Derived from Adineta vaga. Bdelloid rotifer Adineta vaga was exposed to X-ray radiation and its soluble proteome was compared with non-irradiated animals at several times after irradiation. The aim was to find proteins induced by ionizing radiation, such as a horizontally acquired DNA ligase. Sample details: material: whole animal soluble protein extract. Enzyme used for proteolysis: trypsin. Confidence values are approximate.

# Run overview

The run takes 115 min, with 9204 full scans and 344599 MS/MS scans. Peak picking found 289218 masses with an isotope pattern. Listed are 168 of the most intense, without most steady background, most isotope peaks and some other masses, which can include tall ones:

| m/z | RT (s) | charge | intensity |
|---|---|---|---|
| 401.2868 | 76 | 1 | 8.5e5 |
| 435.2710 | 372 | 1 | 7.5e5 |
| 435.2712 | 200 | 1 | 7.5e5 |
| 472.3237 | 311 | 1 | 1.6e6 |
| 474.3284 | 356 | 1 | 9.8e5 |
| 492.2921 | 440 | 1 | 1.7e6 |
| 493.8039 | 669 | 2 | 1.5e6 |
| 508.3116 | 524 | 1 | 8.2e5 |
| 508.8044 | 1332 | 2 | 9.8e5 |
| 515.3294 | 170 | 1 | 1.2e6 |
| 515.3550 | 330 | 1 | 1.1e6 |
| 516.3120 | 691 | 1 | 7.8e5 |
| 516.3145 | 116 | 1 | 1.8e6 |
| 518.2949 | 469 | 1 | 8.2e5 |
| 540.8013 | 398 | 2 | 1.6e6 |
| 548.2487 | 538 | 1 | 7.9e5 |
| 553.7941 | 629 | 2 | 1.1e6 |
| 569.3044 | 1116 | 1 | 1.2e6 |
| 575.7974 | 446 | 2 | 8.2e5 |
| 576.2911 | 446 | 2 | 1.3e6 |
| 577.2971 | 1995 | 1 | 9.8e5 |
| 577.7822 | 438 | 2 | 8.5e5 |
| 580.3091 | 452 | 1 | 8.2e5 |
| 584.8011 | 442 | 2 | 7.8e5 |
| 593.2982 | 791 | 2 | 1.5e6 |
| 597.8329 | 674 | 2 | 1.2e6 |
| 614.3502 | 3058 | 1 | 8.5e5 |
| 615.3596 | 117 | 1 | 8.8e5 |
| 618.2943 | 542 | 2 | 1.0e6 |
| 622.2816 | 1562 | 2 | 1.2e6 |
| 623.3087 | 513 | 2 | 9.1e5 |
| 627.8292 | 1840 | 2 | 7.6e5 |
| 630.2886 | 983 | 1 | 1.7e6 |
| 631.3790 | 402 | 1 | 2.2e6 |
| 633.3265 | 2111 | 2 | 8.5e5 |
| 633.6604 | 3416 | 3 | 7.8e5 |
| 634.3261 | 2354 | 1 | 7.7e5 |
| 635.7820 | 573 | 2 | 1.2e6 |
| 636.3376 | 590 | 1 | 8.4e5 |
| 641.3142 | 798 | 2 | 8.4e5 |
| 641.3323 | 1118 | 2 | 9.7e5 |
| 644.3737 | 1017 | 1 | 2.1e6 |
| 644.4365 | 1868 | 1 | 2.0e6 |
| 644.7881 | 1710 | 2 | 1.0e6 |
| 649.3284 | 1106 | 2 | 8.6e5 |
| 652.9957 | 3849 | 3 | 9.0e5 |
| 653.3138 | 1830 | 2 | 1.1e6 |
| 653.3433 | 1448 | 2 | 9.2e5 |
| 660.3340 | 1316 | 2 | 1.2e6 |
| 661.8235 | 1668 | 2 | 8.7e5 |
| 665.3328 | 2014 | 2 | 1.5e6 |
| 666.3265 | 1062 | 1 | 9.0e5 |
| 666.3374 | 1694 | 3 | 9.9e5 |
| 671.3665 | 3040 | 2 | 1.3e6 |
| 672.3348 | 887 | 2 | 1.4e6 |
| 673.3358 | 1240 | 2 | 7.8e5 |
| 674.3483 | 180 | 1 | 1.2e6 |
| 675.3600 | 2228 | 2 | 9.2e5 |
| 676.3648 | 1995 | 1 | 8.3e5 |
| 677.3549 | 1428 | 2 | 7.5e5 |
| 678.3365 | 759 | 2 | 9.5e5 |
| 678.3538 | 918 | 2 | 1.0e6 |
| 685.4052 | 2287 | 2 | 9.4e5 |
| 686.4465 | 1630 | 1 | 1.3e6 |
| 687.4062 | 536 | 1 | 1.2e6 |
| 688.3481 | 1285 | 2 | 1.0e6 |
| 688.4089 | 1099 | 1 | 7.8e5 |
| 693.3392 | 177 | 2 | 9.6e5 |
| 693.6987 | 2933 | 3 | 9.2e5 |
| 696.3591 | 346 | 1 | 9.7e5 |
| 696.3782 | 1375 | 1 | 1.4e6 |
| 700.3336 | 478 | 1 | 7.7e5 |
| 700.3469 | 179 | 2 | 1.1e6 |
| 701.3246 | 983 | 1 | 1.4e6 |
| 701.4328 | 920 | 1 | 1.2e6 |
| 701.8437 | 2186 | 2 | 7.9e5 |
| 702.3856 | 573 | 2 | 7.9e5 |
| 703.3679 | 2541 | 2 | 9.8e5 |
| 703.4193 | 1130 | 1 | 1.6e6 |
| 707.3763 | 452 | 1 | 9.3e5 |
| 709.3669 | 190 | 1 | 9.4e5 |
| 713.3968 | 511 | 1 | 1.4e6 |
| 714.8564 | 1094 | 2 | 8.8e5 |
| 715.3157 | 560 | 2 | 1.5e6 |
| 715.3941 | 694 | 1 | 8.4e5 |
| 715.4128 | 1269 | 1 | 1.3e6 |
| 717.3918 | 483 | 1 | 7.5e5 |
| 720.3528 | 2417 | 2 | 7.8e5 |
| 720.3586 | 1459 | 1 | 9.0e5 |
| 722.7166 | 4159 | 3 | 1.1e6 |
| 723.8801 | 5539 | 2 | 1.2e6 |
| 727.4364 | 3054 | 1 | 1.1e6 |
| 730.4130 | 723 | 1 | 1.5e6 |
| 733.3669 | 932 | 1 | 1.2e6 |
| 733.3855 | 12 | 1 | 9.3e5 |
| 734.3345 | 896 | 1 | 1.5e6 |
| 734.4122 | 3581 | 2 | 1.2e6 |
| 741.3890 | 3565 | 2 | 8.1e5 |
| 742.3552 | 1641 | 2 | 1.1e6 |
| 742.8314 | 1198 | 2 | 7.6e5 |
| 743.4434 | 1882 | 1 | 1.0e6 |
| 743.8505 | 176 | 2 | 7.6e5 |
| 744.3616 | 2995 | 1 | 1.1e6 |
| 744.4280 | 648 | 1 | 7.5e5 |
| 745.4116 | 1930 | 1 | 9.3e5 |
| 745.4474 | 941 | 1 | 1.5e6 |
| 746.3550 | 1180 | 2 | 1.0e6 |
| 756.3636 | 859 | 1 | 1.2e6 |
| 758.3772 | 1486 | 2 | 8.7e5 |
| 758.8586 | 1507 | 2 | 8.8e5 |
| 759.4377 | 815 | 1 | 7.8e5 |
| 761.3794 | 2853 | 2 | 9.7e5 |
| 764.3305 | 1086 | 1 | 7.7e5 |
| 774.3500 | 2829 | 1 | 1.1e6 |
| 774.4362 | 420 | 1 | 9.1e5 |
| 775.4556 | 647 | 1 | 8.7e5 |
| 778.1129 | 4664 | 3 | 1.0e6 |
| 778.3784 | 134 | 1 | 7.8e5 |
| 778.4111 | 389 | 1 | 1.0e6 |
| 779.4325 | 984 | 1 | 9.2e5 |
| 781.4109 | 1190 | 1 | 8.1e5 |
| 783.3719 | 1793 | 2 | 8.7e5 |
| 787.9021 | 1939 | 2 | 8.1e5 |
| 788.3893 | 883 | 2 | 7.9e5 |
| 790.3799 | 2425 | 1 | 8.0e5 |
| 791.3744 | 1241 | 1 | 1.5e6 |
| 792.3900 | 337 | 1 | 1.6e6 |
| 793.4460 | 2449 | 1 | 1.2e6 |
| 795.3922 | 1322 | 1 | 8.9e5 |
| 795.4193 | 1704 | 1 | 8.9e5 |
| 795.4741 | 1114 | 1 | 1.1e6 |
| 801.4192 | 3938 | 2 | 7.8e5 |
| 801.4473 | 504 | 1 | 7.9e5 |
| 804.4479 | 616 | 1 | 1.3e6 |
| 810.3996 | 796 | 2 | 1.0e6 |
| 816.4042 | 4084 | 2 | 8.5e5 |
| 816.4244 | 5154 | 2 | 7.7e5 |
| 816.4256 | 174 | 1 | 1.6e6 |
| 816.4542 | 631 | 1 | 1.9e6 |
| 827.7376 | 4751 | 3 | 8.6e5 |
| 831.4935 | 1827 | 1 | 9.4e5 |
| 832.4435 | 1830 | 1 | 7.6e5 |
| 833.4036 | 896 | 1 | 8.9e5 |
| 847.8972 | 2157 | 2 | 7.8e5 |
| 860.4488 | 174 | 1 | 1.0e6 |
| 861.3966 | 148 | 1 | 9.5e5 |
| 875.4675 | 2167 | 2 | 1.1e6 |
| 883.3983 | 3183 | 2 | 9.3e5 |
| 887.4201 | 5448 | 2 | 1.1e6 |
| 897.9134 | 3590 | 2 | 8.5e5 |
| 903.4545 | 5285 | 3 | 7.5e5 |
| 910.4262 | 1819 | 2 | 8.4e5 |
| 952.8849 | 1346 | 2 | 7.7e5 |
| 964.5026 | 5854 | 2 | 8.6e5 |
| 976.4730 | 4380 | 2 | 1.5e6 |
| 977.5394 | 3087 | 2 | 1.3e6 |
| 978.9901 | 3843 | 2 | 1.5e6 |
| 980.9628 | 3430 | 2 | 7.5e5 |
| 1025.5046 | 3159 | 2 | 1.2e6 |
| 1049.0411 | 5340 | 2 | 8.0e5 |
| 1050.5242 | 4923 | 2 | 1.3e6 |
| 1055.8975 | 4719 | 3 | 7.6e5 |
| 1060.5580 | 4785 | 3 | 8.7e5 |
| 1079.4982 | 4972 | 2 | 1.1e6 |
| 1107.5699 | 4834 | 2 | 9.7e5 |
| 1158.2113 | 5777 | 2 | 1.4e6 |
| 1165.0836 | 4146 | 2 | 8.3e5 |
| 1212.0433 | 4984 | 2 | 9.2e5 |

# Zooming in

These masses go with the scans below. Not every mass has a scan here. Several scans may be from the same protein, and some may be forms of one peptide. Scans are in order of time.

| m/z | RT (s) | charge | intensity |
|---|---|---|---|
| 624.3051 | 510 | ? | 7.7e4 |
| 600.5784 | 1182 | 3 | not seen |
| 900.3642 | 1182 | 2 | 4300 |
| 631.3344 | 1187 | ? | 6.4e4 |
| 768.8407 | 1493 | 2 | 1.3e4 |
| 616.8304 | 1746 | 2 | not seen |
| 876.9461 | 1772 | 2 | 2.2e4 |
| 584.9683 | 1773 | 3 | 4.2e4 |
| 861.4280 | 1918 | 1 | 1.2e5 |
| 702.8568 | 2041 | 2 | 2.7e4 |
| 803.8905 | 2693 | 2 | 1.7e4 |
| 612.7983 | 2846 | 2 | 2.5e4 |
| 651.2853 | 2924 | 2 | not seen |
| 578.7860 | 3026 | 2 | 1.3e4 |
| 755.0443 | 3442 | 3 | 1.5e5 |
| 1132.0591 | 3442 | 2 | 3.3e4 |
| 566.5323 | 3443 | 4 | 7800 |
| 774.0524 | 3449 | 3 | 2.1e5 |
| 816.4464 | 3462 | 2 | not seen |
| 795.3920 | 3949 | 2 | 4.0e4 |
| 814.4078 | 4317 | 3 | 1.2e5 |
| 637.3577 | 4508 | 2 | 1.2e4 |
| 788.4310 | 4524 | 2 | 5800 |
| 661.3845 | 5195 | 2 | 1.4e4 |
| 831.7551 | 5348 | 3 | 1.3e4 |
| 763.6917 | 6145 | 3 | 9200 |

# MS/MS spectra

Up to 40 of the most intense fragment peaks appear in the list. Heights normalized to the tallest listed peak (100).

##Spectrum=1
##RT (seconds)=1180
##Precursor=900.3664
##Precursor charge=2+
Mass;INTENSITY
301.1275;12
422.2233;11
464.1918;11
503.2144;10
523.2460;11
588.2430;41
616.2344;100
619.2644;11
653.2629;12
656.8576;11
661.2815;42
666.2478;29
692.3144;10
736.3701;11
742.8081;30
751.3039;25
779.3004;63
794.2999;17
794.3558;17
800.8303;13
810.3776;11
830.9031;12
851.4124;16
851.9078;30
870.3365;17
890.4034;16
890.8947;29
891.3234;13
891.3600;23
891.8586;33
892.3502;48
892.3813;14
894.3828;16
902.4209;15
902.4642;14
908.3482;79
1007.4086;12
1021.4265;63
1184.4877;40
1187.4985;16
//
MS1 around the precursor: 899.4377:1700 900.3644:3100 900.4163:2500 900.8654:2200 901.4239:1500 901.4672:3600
Ranked matches:
#1 AEDYHYINQGNC[Carbamidomethyl]C[Carbamidomethyl]R (0.99)
Peak annotations: 301.1275 (YH internal); 464.1918 (YHY internal); 588.2430 (a5); 616.2344 (b5); 661.2815 (y10^2+); 666.2478 (y5); 742.8081 (y11^2+); 751.3039 (a6); 779.3004 (b6); 794.2999 (y6); 891.3234 (y7-17); 891.3600 (parent-18^2+); 891.8586 (parent-17^2+); 892.3813 (b7); 908.3482 (y7); 1021.4265 (y8); 1184.4877 (y9)

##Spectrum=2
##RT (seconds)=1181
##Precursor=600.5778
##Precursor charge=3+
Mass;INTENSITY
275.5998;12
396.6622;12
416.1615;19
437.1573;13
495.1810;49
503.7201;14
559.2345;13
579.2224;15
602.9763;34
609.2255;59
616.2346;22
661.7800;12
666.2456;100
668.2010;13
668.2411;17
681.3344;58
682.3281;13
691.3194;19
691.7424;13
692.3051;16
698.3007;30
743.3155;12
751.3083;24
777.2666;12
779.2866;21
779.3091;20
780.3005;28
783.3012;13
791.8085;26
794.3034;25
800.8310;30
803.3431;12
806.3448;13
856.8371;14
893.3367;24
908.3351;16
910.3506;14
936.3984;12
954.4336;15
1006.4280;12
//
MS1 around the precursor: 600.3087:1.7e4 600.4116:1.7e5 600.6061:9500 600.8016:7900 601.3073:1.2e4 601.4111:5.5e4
The same neutral mass as scan 1, at another charge and at about the same time. The peaks in common include that scan's b5, b6, y5, y6 and y7.
Ranked matches:
#1 AEDYHYINQGNC[Carbamidomethyl]C[Carbamidomethyl]R (0.99)
Peak annotations: 495.1810 (y3); 503.7201 (b8^2+); 559.2345 (b9-17^2+); 579.2224 (DYHY internal); 609.2255 (y4); 616.2346 (b5); 666.2456 (y5); 751.3083 (a6); 777.2666 (y6-17); 779.3091 (b6); 791.8085 (y12-17^2+); 794.3034 (y6); 908.3351 (y7); 1006.4280 (b8)

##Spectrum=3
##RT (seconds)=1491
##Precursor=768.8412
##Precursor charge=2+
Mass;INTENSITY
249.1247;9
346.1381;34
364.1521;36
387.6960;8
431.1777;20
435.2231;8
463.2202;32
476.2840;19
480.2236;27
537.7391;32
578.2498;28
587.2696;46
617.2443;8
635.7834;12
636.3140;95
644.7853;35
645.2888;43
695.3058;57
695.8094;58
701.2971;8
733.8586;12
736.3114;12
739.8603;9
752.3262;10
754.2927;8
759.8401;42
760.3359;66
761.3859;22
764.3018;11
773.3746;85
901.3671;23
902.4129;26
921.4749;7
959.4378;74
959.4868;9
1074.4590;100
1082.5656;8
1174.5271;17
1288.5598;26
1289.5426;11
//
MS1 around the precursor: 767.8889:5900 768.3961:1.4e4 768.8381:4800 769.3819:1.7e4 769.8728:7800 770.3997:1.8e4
Ranked matches:
#1 FTDVDGEHC[Carbamidomethyl]SITR (0.99)
Peak annotations: 249.1247 (b2); 346.1381 (b3-18); 364.1521 (b3); 431.1777 (TDVD internal); 435.2231 (a4); 463.2202 (b4); 476.2840 (y4); 480.2236 (y8^2+); 537.7391 (y9^2+); 578.2498 (b5); 587.2696 (y10^2+); 635.7834 (y11-18^2+); 636.3140 (y5); 644.7853 (y11^2+); 645.2888 (y11^2+ M+1); 695.3058 (y12^2+); 695.8094 (y12^2+ M+1); 736.3114 (a7); 759.8401 (parent-18^2+); 760.3359 (parent-17^2+); 764.3018 (b7); 773.3746 (y6); 901.3671 (b8); 902.4129 (y7); 959.4378 (y8); 1074.4590 (y9); 1288.5598 (y11)

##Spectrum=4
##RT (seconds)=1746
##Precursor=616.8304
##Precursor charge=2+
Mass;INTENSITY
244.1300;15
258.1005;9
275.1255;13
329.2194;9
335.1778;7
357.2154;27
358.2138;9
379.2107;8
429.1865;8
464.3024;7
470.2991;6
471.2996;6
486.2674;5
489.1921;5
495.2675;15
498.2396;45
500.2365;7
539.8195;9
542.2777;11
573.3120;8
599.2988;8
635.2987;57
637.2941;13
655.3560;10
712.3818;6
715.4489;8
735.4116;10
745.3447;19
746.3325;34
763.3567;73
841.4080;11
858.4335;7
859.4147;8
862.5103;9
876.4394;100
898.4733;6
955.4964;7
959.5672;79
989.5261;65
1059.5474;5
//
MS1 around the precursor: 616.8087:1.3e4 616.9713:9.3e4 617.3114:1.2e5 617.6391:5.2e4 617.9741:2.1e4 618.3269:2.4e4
Ranked matches:
#1 SGVLLQHYGMK (0.99)
Peak annotations: 244.1300 (b3); 329.2194 (a4); 335.1778 (y3); 357.2154 (b4); 379.2107 (LQH internal); 429.1865 (QHY internal); 470.2991 (b5); 489.1921 (HYGM internal); 495.2675 (y8^2+); 498.2396 (y4); 542.2777 (LQHY internal); 573.3120 (y10^2+); 635.2987 (y5); 735.4116 (b7); 746.3325 (y6-17); 763.3567 (y6); 859.4147 (y7-17); 876.4394 (y7); 898.4733 (b8); 955.4964 (b9); 989.5261 (y8)

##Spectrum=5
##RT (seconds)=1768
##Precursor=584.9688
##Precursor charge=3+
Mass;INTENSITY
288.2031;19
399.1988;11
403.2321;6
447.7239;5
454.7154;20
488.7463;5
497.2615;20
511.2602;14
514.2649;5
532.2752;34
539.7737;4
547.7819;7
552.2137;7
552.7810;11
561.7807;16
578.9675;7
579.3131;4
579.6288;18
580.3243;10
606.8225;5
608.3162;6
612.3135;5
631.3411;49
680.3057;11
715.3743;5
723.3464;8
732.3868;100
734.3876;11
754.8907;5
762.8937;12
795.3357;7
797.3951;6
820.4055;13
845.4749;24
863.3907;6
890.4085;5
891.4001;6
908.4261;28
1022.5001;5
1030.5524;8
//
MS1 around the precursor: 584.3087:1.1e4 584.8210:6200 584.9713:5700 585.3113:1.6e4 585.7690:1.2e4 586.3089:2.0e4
Ranked matches:
#1 LDKNHDGQITVEDLR (0.99)
Peak annotations: 288.2031 (y2); 403.2321 (y3); 454.7154 (b8^2+); 511.2602 (b9^2+); 514.2649 (y4-18); 532.2752 (y4); 552.7810 (b10-18^2+); 561.7807 (b10^2+); 578.9675 (parent-18^3+); 580.3243 (a5); 608.3162 (b5); 631.3411 (y5); 723.3464 (b6); 732.3868 (y6); 762.8937 (y13^2+); 820.4055 (y14^2+); 845.4749 (y7); 890.4085 (b8-18); 891.4001 (b8-17); 908.4261 (b8); 1030.5524 (y9)

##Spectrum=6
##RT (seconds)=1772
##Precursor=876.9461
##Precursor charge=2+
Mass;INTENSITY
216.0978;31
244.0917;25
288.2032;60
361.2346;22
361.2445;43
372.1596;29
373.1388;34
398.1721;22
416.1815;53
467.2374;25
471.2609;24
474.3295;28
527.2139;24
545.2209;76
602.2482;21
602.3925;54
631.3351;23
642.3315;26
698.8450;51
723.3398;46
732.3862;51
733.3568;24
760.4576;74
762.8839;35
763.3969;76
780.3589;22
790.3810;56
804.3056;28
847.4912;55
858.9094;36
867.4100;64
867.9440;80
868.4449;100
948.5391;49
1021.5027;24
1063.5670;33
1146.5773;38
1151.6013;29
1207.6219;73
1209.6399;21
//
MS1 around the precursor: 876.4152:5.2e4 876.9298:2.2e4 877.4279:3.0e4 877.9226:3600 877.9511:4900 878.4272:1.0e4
Same neutral mass as scan 5, at another charge and at about the same time. Shared peaks include that scan's b6, y2, y5, y6 and y13^2+.
Ranked matches:
#1 LDKNHDGQITVEDLR (0.99)
Peak annotations: 288.2032 (y2); 471.2609 (b4); 631.3351 (y5); 698.8450 (y12^2+); 723.3398 (b6); 732.3862 (y6); 733.3568 (b13^2+); 762.8839 (y13^2+); 780.3589 (b7); 867.9440 (parent-18^2+); 868.4449 (parent-17^2+); 1021.5027 (b9)

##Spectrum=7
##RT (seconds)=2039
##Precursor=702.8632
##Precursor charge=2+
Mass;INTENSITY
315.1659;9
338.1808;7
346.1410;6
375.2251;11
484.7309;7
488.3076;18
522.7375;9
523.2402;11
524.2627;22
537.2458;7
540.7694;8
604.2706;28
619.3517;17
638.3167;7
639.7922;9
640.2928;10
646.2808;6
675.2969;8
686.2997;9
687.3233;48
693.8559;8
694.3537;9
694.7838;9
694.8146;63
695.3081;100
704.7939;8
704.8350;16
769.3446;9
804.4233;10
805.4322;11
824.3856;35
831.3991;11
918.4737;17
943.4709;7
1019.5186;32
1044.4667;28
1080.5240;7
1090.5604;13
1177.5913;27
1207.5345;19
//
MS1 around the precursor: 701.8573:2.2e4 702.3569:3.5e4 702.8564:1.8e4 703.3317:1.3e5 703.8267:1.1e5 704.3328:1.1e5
Ranked matches:
#1 INSATNNAMILDK (0.99)
Peak annotations: 315.1659 (b3); 375.2251 (y3); 488.3076 (y4); 619.3517 (y5); 693.8559 (parent-18^2+); 694.3537 (parent-17^2+); 769.3446 (b8-17); 804.4233 (y7); 918.4737 (y8); 1019.5186 (y9); 1090.5604 (y10); 1177.5913 (y11)
Likely also present: QAYGYHYWYR/2 at m/z 703.82, with 338.1808 (y2); 524.2627 (y3); 687.3233 (y4); 824.3856 (y5); 1044.4667 (y7); 1207.5345 (y8)

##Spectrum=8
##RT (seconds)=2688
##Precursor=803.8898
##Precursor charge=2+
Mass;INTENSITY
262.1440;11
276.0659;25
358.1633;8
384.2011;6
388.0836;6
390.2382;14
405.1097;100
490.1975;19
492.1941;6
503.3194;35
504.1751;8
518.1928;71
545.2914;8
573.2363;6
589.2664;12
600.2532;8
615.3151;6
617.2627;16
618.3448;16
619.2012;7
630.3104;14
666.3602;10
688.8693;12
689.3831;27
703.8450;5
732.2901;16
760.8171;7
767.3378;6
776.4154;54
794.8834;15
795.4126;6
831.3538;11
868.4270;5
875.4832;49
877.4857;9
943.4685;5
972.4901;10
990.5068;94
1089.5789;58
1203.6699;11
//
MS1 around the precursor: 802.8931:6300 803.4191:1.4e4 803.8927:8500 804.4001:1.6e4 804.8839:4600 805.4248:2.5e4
Ranked matches:
#1 C[Carbamidomethyl]DELVDVSADIKDK (0.99)
Peak annotations: 262.1440 (y2); 276.0659 (b2); 358.1633 (DEL internal); 390.2382 (y3); 405.1097 (b3); 490.1975 (a4); 503.3194 (y4); 518.1928 (b4); 545.2914 (y10^2+); 589.2664 (a5); 617.2627 (b5); 618.3448 (y5); 666.3602 (y12^2+); 689.3831 (y6); 732.2901 (b6); 776.4154 (y7); 794.8834 (parent-18^2+); 831.3538 (b7); 875.4832 (y8); 972.4901 (y9-18); 990.5068 (y9); 1089.5789 (y10)

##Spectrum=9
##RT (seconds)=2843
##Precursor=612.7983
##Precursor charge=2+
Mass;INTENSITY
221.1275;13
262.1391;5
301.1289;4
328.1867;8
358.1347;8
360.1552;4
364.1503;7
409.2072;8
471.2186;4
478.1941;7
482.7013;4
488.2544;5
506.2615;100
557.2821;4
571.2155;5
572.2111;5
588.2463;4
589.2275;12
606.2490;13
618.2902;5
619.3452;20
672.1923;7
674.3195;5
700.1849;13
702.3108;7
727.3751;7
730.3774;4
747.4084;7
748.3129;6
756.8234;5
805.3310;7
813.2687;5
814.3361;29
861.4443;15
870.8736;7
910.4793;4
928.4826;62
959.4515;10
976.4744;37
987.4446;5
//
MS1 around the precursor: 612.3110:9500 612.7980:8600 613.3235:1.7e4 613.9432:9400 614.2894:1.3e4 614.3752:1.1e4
Ranked matches:
#1 TFDNQIPFDK (0.99)
Peak annotations: 221.1275 (a2); 262.1391 (y2); 358.1347 (DNQ internal); 360.1552 (PFD internal); 364.1503 (b3); 409.2072 (y3); 471.2186 (DNQI internal); 478.1941 (b4); 488.2544 (y4-18); 506.2615 (y4); 588.2463 (b5-18); 589.2275 (b5-17); 606.2490 (b5); 619.3452 (y5); 702.3108 (b6-17); 730.3774 (y6-17); 747.4084 (y6); 861.4443 (y7); 959.4515 (y8-17); 976.4744 (y8)

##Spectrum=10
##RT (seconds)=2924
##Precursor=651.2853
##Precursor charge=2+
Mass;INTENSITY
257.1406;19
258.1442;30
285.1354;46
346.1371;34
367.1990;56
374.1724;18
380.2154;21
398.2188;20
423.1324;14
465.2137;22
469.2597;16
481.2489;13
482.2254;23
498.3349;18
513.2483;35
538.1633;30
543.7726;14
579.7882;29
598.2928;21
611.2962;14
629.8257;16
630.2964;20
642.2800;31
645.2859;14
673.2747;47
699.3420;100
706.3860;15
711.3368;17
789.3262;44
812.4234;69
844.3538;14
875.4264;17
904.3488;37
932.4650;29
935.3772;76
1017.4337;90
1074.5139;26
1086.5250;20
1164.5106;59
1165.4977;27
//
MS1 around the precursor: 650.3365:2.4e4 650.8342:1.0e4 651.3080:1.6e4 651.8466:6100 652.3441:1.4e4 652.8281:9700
Ranked matches:
#1 HFLDC[Carbamidomethyl]FDYGK (0.99)
Peak annotations: 257.1406 (a2); 285.1354 (b2); 367.1990 (y3); 380.2154 (b3-18); 398.2188 (b3); 423.1324 (DC[Carbamidomethyl]F internal); 482.2254 (y4); 513.2483 (b4); 538.1633 (DC[Carbamidomethyl]FD internal); 642.2800 (parent-18^2+); 645.2859 (a5); 673.2747 (b5); 789.3262 (y6); 904.3488 (y7); 935.3772 (b7); 1017.4337 (y8); 1164.5106 (y9)

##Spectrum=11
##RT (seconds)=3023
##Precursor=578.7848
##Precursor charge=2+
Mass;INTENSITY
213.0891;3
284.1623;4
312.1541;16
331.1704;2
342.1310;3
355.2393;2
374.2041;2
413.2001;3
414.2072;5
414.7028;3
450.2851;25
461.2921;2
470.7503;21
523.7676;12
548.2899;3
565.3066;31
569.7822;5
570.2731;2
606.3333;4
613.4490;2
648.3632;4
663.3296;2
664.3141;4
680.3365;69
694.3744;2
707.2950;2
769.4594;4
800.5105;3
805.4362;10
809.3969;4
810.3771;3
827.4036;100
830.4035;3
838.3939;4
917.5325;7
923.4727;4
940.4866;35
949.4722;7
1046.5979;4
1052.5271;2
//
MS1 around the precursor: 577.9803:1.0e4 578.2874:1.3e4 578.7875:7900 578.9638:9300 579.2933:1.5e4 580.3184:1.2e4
Ranked matches:
#1 DTLFDDFKR (0.99)
Peak annotations: 312.1541 (b3-18); 414.2072 (y6^2+); 450.2851 (y3); 470.7503 (y7^2+); 548.2899 (y4-17); 565.3066 (y4); 569.7822 (parent-18^2+); 570.2731 (parent-17^2+); 680.3365 (y5); 707.2950 (b6); 809.3969 (y6-18); 810.3771 (y6-17); 827.4036 (y6); 923.4727 (y7-17); 940.4866 (y7)

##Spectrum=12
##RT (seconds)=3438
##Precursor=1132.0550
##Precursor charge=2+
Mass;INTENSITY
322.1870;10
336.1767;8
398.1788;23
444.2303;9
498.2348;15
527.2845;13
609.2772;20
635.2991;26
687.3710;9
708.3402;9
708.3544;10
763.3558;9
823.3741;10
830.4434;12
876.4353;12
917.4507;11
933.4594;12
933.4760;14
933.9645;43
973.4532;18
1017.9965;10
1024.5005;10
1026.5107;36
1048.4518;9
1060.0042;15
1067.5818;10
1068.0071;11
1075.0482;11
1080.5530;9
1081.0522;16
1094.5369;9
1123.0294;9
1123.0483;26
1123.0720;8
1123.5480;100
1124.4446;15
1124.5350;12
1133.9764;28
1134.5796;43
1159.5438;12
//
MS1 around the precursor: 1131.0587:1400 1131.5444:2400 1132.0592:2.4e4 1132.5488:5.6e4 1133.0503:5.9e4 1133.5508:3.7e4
Relative to scan 4, this peptide measures about 1030.45 Da heavier. The peaks in common include scan 4's y4, y5, y6 and y7.
Ranked matches:
#1 NPWPNVDAHSGVLLQHYGMK (0.99)
Peak annotations: 398.1788 (b3); 498.2348 (y4); 609.2772 (b5); 635.2991 (y5); 708.3402 (b6); 763.3558 (y6); 823.3741 (b7); 876.4353 (y7); 933.4760 (y17^2+); 1017.9965 (y18-17^2+); 1026.5107 (y18^2+); 1075.0482 (y19^2+); 1123.0483 (parent-18^2+); 1123.5480 (parent-17^2+)

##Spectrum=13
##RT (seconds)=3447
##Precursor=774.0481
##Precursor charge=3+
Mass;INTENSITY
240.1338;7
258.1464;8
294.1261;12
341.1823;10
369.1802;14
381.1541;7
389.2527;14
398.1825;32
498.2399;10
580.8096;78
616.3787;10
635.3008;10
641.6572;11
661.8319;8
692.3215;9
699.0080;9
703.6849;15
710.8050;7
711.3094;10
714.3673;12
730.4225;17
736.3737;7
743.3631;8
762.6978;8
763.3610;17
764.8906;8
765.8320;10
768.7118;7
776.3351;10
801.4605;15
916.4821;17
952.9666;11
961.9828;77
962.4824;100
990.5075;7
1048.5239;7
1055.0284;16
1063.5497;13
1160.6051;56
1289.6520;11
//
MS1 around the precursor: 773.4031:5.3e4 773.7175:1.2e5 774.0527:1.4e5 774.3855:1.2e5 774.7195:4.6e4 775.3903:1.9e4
Ranked matches:
#1 NPWPNVDAH[Carbamidomethyl]SGVLLQHYGMK (0.20)
#2 NPWPNVD[Carbamidomethyl]AHSGVLLQHYGMK (0.05)
Too few site-determining ions to place the modification firmly.
Peak annotations for the leading candidate: 381.1541 (b3-17); 398.1825 (b3); 498.2399 (y4); 635.3008 (y5); 641.6572 (y17^3+); 703.6849 (y18^3+); 763.3610 (y6); 952.9666 (y17-18^2+); 961.9828 (y17^2+); 962.4824 (y17^2+ M+1); 1055.0284 (y18^2+)

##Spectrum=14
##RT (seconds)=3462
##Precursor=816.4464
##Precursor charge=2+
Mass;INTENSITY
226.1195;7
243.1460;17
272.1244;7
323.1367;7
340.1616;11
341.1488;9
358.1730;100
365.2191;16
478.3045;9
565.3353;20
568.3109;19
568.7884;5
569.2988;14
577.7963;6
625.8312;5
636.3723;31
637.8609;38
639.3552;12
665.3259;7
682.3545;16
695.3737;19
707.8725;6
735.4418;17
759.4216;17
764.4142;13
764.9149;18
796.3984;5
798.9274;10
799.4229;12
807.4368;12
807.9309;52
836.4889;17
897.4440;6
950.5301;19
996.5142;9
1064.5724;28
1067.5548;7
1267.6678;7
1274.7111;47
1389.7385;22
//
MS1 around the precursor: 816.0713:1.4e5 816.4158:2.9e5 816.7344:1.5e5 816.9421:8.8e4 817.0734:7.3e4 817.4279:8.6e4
Ranked matches:
#1 NKDPINNTVASLFAK (0.75)
Peak annotations: 226.1195 (b2-17); 243.1460 (b2); 340.1616 (b3-18); 341.1488 (b3-17); 358.1730 (b3); 365.2191 (y3); 478.3045 (y4); 565.3353 (y5); 568.3109 (b5); 568.7884 (b11-18^2+); 577.7963 (b11^2+); 636.3723 (y6); 637.8609 (y12^2+); 665.3259 (b6-17); 682.3545 (b6); 695.3737 (y13^2+); 707.8725 (b13^2+); 735.4418 (y7); 759.4216 (y14^2+); 796.3984 (b7); 807.4368 (parent-18^2+); 807.9309 (parent-17^2+); 836.4889 (y8); 897.4440 (b8); 950.5301 (y9); 996.5142 (b9); 1064.5724 (y10); 1067.5548 (b10); 1267.6678 (b12); 1274.7111 (y12); 1389.7385 (y13)

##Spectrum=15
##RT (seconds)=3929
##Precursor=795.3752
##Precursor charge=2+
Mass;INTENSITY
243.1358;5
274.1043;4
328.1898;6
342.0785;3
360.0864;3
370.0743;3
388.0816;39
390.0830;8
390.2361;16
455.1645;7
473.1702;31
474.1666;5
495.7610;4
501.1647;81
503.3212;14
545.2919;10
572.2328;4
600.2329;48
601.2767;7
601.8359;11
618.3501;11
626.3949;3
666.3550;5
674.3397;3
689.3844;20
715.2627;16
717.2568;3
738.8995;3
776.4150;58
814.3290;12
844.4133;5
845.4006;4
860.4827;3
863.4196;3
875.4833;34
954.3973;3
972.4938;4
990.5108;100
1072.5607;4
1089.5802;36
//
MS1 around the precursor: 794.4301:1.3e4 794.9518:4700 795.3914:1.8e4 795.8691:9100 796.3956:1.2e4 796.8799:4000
Compared with scan 8, this peptide measures about 17.03 Da lighter. The peaks in common include that scan's y5, y6, y7, y8, y9, y10, y10^2+ and y12^2+. Shifted by that mass: scan 8's b3 to 388.0816, b4 to 501.1647, b5 to 600.2329, b6 to 715.2627, b7 to 814.3290.
Ranked matches:
#1 C[Pyro-carbamidomethyl]DELVDVSADIKDK (0.75)
Peak annotations: 243.1358 (EL internal); 274.1043 (SAD internal); 328.1898 (LVD internal); 360.0864 (a3); 370.0743 (b3-18); 388.0816 (b3); 390.2361 (y3); 473.1702 (a4); 495.7610 (y9^2+); 501.1647 (b4); 503.3212 (y4); 545.2919 (y10^2+); 600.2329 (b5); 601.8359 (y11^2+); 618.3501 (y5); 666.3550 (y12^2+); 689.3844 (y6); 715.2627 (b6); 776.4150 (y7); 814.3290 (b7); 875.4833 (y8); 954.3973 (b9-18); 972.4938 (y9-18); 990.5108 (y9); 1072.5607 (y10-17); 1089.5802 (y10)

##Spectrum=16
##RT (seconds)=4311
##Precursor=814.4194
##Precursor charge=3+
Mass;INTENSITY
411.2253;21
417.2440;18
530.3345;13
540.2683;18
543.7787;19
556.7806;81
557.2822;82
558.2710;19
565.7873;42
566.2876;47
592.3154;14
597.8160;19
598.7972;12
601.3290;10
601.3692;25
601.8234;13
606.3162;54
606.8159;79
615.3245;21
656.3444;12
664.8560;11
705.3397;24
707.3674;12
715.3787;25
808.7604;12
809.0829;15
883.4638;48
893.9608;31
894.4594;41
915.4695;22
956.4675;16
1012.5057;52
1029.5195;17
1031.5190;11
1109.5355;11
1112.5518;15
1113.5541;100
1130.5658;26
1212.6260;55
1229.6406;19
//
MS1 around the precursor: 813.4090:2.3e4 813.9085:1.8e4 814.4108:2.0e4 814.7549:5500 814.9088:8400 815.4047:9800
Ranked matches:
#1 [Carbamidomethyl]-TGISINDITGLSVTSVFYMHTK (0.20)
#2 TGISIND[Carbamidomethyl]ITGLSVTSVFYMHTK (0.10)
Too few site-determining ions to place the modification firmly.
Peak annotations for the leading candidate: 557.2822 (y9^2+); 597.8160 (y10-18^2+); 606.8159 (y10^2+); 808.7604 (parent-17^3+); 1012.5057 (y8); 1113.5541 (y9); 1212.6260 (y10)

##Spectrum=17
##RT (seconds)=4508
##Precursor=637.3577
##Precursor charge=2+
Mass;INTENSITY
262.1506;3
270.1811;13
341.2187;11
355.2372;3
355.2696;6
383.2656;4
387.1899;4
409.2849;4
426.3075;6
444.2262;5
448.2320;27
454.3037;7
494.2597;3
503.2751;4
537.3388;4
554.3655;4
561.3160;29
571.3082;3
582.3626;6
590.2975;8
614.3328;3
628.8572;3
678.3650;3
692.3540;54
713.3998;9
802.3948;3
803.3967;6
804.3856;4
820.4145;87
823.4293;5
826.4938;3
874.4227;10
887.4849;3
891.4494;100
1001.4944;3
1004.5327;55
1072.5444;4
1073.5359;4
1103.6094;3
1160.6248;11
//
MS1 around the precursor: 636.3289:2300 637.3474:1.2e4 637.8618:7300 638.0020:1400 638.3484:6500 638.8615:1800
Ranked matches:
#1 LGVLAQMIWSR (0.99)
Peak annotations: 262.1506 (y2); 270.1811 (b3); 341.2187 (GVLA internal); 355.2696 (a4); 383.2656 (b4); 426.3075 (a5); 444.2262 (LAQM internal); 448.2320 (y3); 454.3037 (b5); 494.2597 (y8-17^2+); 554.3655 (a6); 561.3160 (y4); 582.3626 (b6); 692.3540 (y5); 713.3998 (b7); 802.3948 (y6-18); 803.3967 (y6-17); 820.4145 (y6); 826.4938 (b8); 874.4227 (y7-17); 891.4494 (y7); 1004.5327 (y8); 1103.6094 (y9); 1160.6248 (y10)

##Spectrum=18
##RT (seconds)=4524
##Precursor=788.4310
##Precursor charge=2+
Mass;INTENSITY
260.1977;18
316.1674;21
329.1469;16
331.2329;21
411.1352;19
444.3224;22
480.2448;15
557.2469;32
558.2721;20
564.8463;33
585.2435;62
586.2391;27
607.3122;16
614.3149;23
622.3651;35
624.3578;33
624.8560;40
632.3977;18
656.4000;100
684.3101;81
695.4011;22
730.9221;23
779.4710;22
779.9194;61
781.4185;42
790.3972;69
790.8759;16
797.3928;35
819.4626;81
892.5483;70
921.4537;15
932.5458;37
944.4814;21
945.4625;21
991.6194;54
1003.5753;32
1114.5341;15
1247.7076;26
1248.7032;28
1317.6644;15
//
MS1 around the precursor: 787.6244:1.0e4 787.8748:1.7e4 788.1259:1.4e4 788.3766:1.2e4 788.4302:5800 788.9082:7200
Ranked matches: no peptide assigned

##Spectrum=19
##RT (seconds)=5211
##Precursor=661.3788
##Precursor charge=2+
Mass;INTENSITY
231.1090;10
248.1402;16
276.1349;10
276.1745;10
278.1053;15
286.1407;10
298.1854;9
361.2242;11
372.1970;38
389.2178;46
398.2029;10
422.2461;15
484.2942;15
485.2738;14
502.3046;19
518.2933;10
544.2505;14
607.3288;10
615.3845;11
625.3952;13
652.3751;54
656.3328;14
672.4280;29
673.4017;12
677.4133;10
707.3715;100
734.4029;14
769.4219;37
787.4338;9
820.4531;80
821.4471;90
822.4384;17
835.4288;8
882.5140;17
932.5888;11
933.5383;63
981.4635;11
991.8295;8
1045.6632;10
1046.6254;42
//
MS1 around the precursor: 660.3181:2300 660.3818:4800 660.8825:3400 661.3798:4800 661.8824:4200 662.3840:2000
Ranked matches:
#1 QFILLGDIFQK (0.99)
Peak annotations: 248.1402 (a2); 276.1349 (b2); 286.1407 (LGD internal); 361.2242 (a3); 372.1970 (b3-17); 389.2178 (b3); 484.2942 (b4-18); 485.2738 (b4-17); 502.3046 (b4); 518.2933 (y4-17); 615.3845 (b5); 652.3751 (parent-18^2+); 707.3715 (y6); 769.4219 (b7-18); 787.4338 (b7); 820.4531 (y7); 882.5140 (b8-18); 933.5383 (y8); 1046.6254 (y9)

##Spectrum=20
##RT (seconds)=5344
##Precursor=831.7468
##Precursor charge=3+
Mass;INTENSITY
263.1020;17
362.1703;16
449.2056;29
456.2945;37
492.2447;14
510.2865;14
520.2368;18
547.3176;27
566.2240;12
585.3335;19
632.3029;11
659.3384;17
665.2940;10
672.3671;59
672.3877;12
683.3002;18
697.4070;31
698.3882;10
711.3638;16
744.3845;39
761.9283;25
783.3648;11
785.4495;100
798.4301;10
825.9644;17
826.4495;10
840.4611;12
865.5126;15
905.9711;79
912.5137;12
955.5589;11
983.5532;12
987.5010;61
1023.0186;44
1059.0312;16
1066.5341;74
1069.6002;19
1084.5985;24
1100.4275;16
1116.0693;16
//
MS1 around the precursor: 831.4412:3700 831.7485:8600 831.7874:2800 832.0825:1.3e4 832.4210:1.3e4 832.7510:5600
Ranked matches: unidentified

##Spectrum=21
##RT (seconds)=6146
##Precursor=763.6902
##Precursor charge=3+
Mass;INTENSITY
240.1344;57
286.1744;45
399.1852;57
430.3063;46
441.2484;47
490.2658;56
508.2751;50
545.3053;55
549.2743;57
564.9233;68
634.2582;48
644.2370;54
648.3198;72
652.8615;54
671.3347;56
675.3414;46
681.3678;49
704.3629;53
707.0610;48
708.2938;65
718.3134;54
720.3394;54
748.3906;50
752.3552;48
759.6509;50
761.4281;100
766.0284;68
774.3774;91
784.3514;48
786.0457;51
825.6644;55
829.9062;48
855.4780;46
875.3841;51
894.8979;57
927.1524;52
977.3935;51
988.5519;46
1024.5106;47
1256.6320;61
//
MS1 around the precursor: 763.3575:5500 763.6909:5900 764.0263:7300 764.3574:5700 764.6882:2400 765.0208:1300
Ranked matches: no confident match

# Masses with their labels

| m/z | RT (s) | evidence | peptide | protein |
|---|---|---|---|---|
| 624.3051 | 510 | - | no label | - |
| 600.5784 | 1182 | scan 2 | AEDYHYINQGNC[Carbamidomethyl]C[Carbamidomethyl]R | Uncharacterized protein (A0A814URW9) |
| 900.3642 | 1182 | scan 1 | AEDYHYINQGNC[Carbamidomethyl]C[Carbamidomethyl]R | Uncharacterized protein (A0A814URW9) |
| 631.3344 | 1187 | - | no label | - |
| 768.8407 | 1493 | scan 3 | FTDVDGEHC[Carbamidomethyl]SITR | Uncharacterized protein (A0A814URW9) |
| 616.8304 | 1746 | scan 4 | SGVLLQHYGMK | Citrate synthase (A0A813PEK1) |
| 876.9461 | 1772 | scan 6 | LDKNHDGQITVEDLR | EF-hand domain-containing protein (A0A814LGG3) |
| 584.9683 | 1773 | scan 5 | LDKNHDGQITVEDLR | EF-hand domain-containing protein (A0A814LGG3) |
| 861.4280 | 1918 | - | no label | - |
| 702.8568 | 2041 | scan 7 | INSATNNAMILDK | N-acetyltransferase domain-containing protein (A0A813T2M7) |
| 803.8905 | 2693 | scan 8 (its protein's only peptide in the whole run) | C[Carbamidomethyl]DELVDVSADIKDK | BAG domain-containing protein (A0A813ZK00) (rests on one peptide) |
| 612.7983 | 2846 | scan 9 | TFDNQIPFDK | N-acetyltransferase domain-containing protein (A0A813T2M7) |
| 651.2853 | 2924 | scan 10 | HFLDC[Carbamidomethyl]FDYGK | EF-hand domain-containing protein (A0A814LGG3) |
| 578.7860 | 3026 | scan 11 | DTLFDDFKR | Uncharacterized protein (A0A814URW9) |
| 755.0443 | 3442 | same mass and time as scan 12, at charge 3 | NPWPNVDAHSGVLLQHYGMK | Citrate synthase (A0A813PEK1) |
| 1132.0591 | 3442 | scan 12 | NPWPNVDAHSGVLLQHYGMK | Citrate synthase (A0A813PEK1) |
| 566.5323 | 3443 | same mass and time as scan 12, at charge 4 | NPWPNVDAHSGVLLQHYGMK | Citrate synthase (A0A813PEK1) |
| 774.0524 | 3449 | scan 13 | NPWPNVDAH[Carbamidomethyl]SGVLLQHYGMK (only a guess) | Citrate synthase (A0A813PEK1), if the peptide is right |
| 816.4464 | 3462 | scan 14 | NKDPINNTVASLFAK (uncertain) | - |
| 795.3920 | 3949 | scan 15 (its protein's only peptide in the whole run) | C[Pyro-carbamidomethyl]DELVDVSADIKDK (uncertain) | BAG domain-containing protein (A0A813ZK00), if the peptide is right (rests on one peptide) |
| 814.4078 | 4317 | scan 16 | [Carbamidomethyl]-TGISINDITGLSVTSVFYMHTK (only a guess) | Uncharacterized protein (A0A814URW9), if the peptide is right |
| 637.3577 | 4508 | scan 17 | LGVLAQMIWSR | Citrate synthase (A0A813PEK1) |
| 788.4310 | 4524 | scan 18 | no label | - |
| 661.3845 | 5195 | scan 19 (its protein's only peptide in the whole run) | QFILLGDIFQK | Phosphatidate phosphatase APP1 catalytic domain-containing protein (A0A815ZYU0) (rests on one peptide) |
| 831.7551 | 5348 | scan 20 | no label | - |
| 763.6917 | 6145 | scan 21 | no label | - |

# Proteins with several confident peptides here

- Scans 1, 2, 3 and 11: 3 peptides of Uncharacterized protein (EDS130_LOCUS24165, A0A814URW9, Adineta ricciae). These scans cover residues 227-240, 285-297 and 534-542 of its 998 residues. Scan 16 may belong here too.
- Scans 4, 12 and 17: 3 peptides of Citrate synthase (EDS130_LOCUS4864, A0A813PEK1, Adineta ricciae). These scans cover residues 399-418 and 433-443 of its 475 residues. Scan 13 may belong here too.
- Scans 5, 6 and 10: 2 peptides of EF-hand domain-containing protein (XAT740_LOCUS16518, A0A814LGG3, Adineta ricciae). These scans cover residues 123-137 and 161-170 of its 208 residues.
- Scans 7 and 9: 2 peptides of N-acetyltransferase domain-containing protein (EDS130_LOCUS5437, A0A813T2M7, Adineta ricciae). These scans cover residues 83-92 and 164-176 of its 284 residues.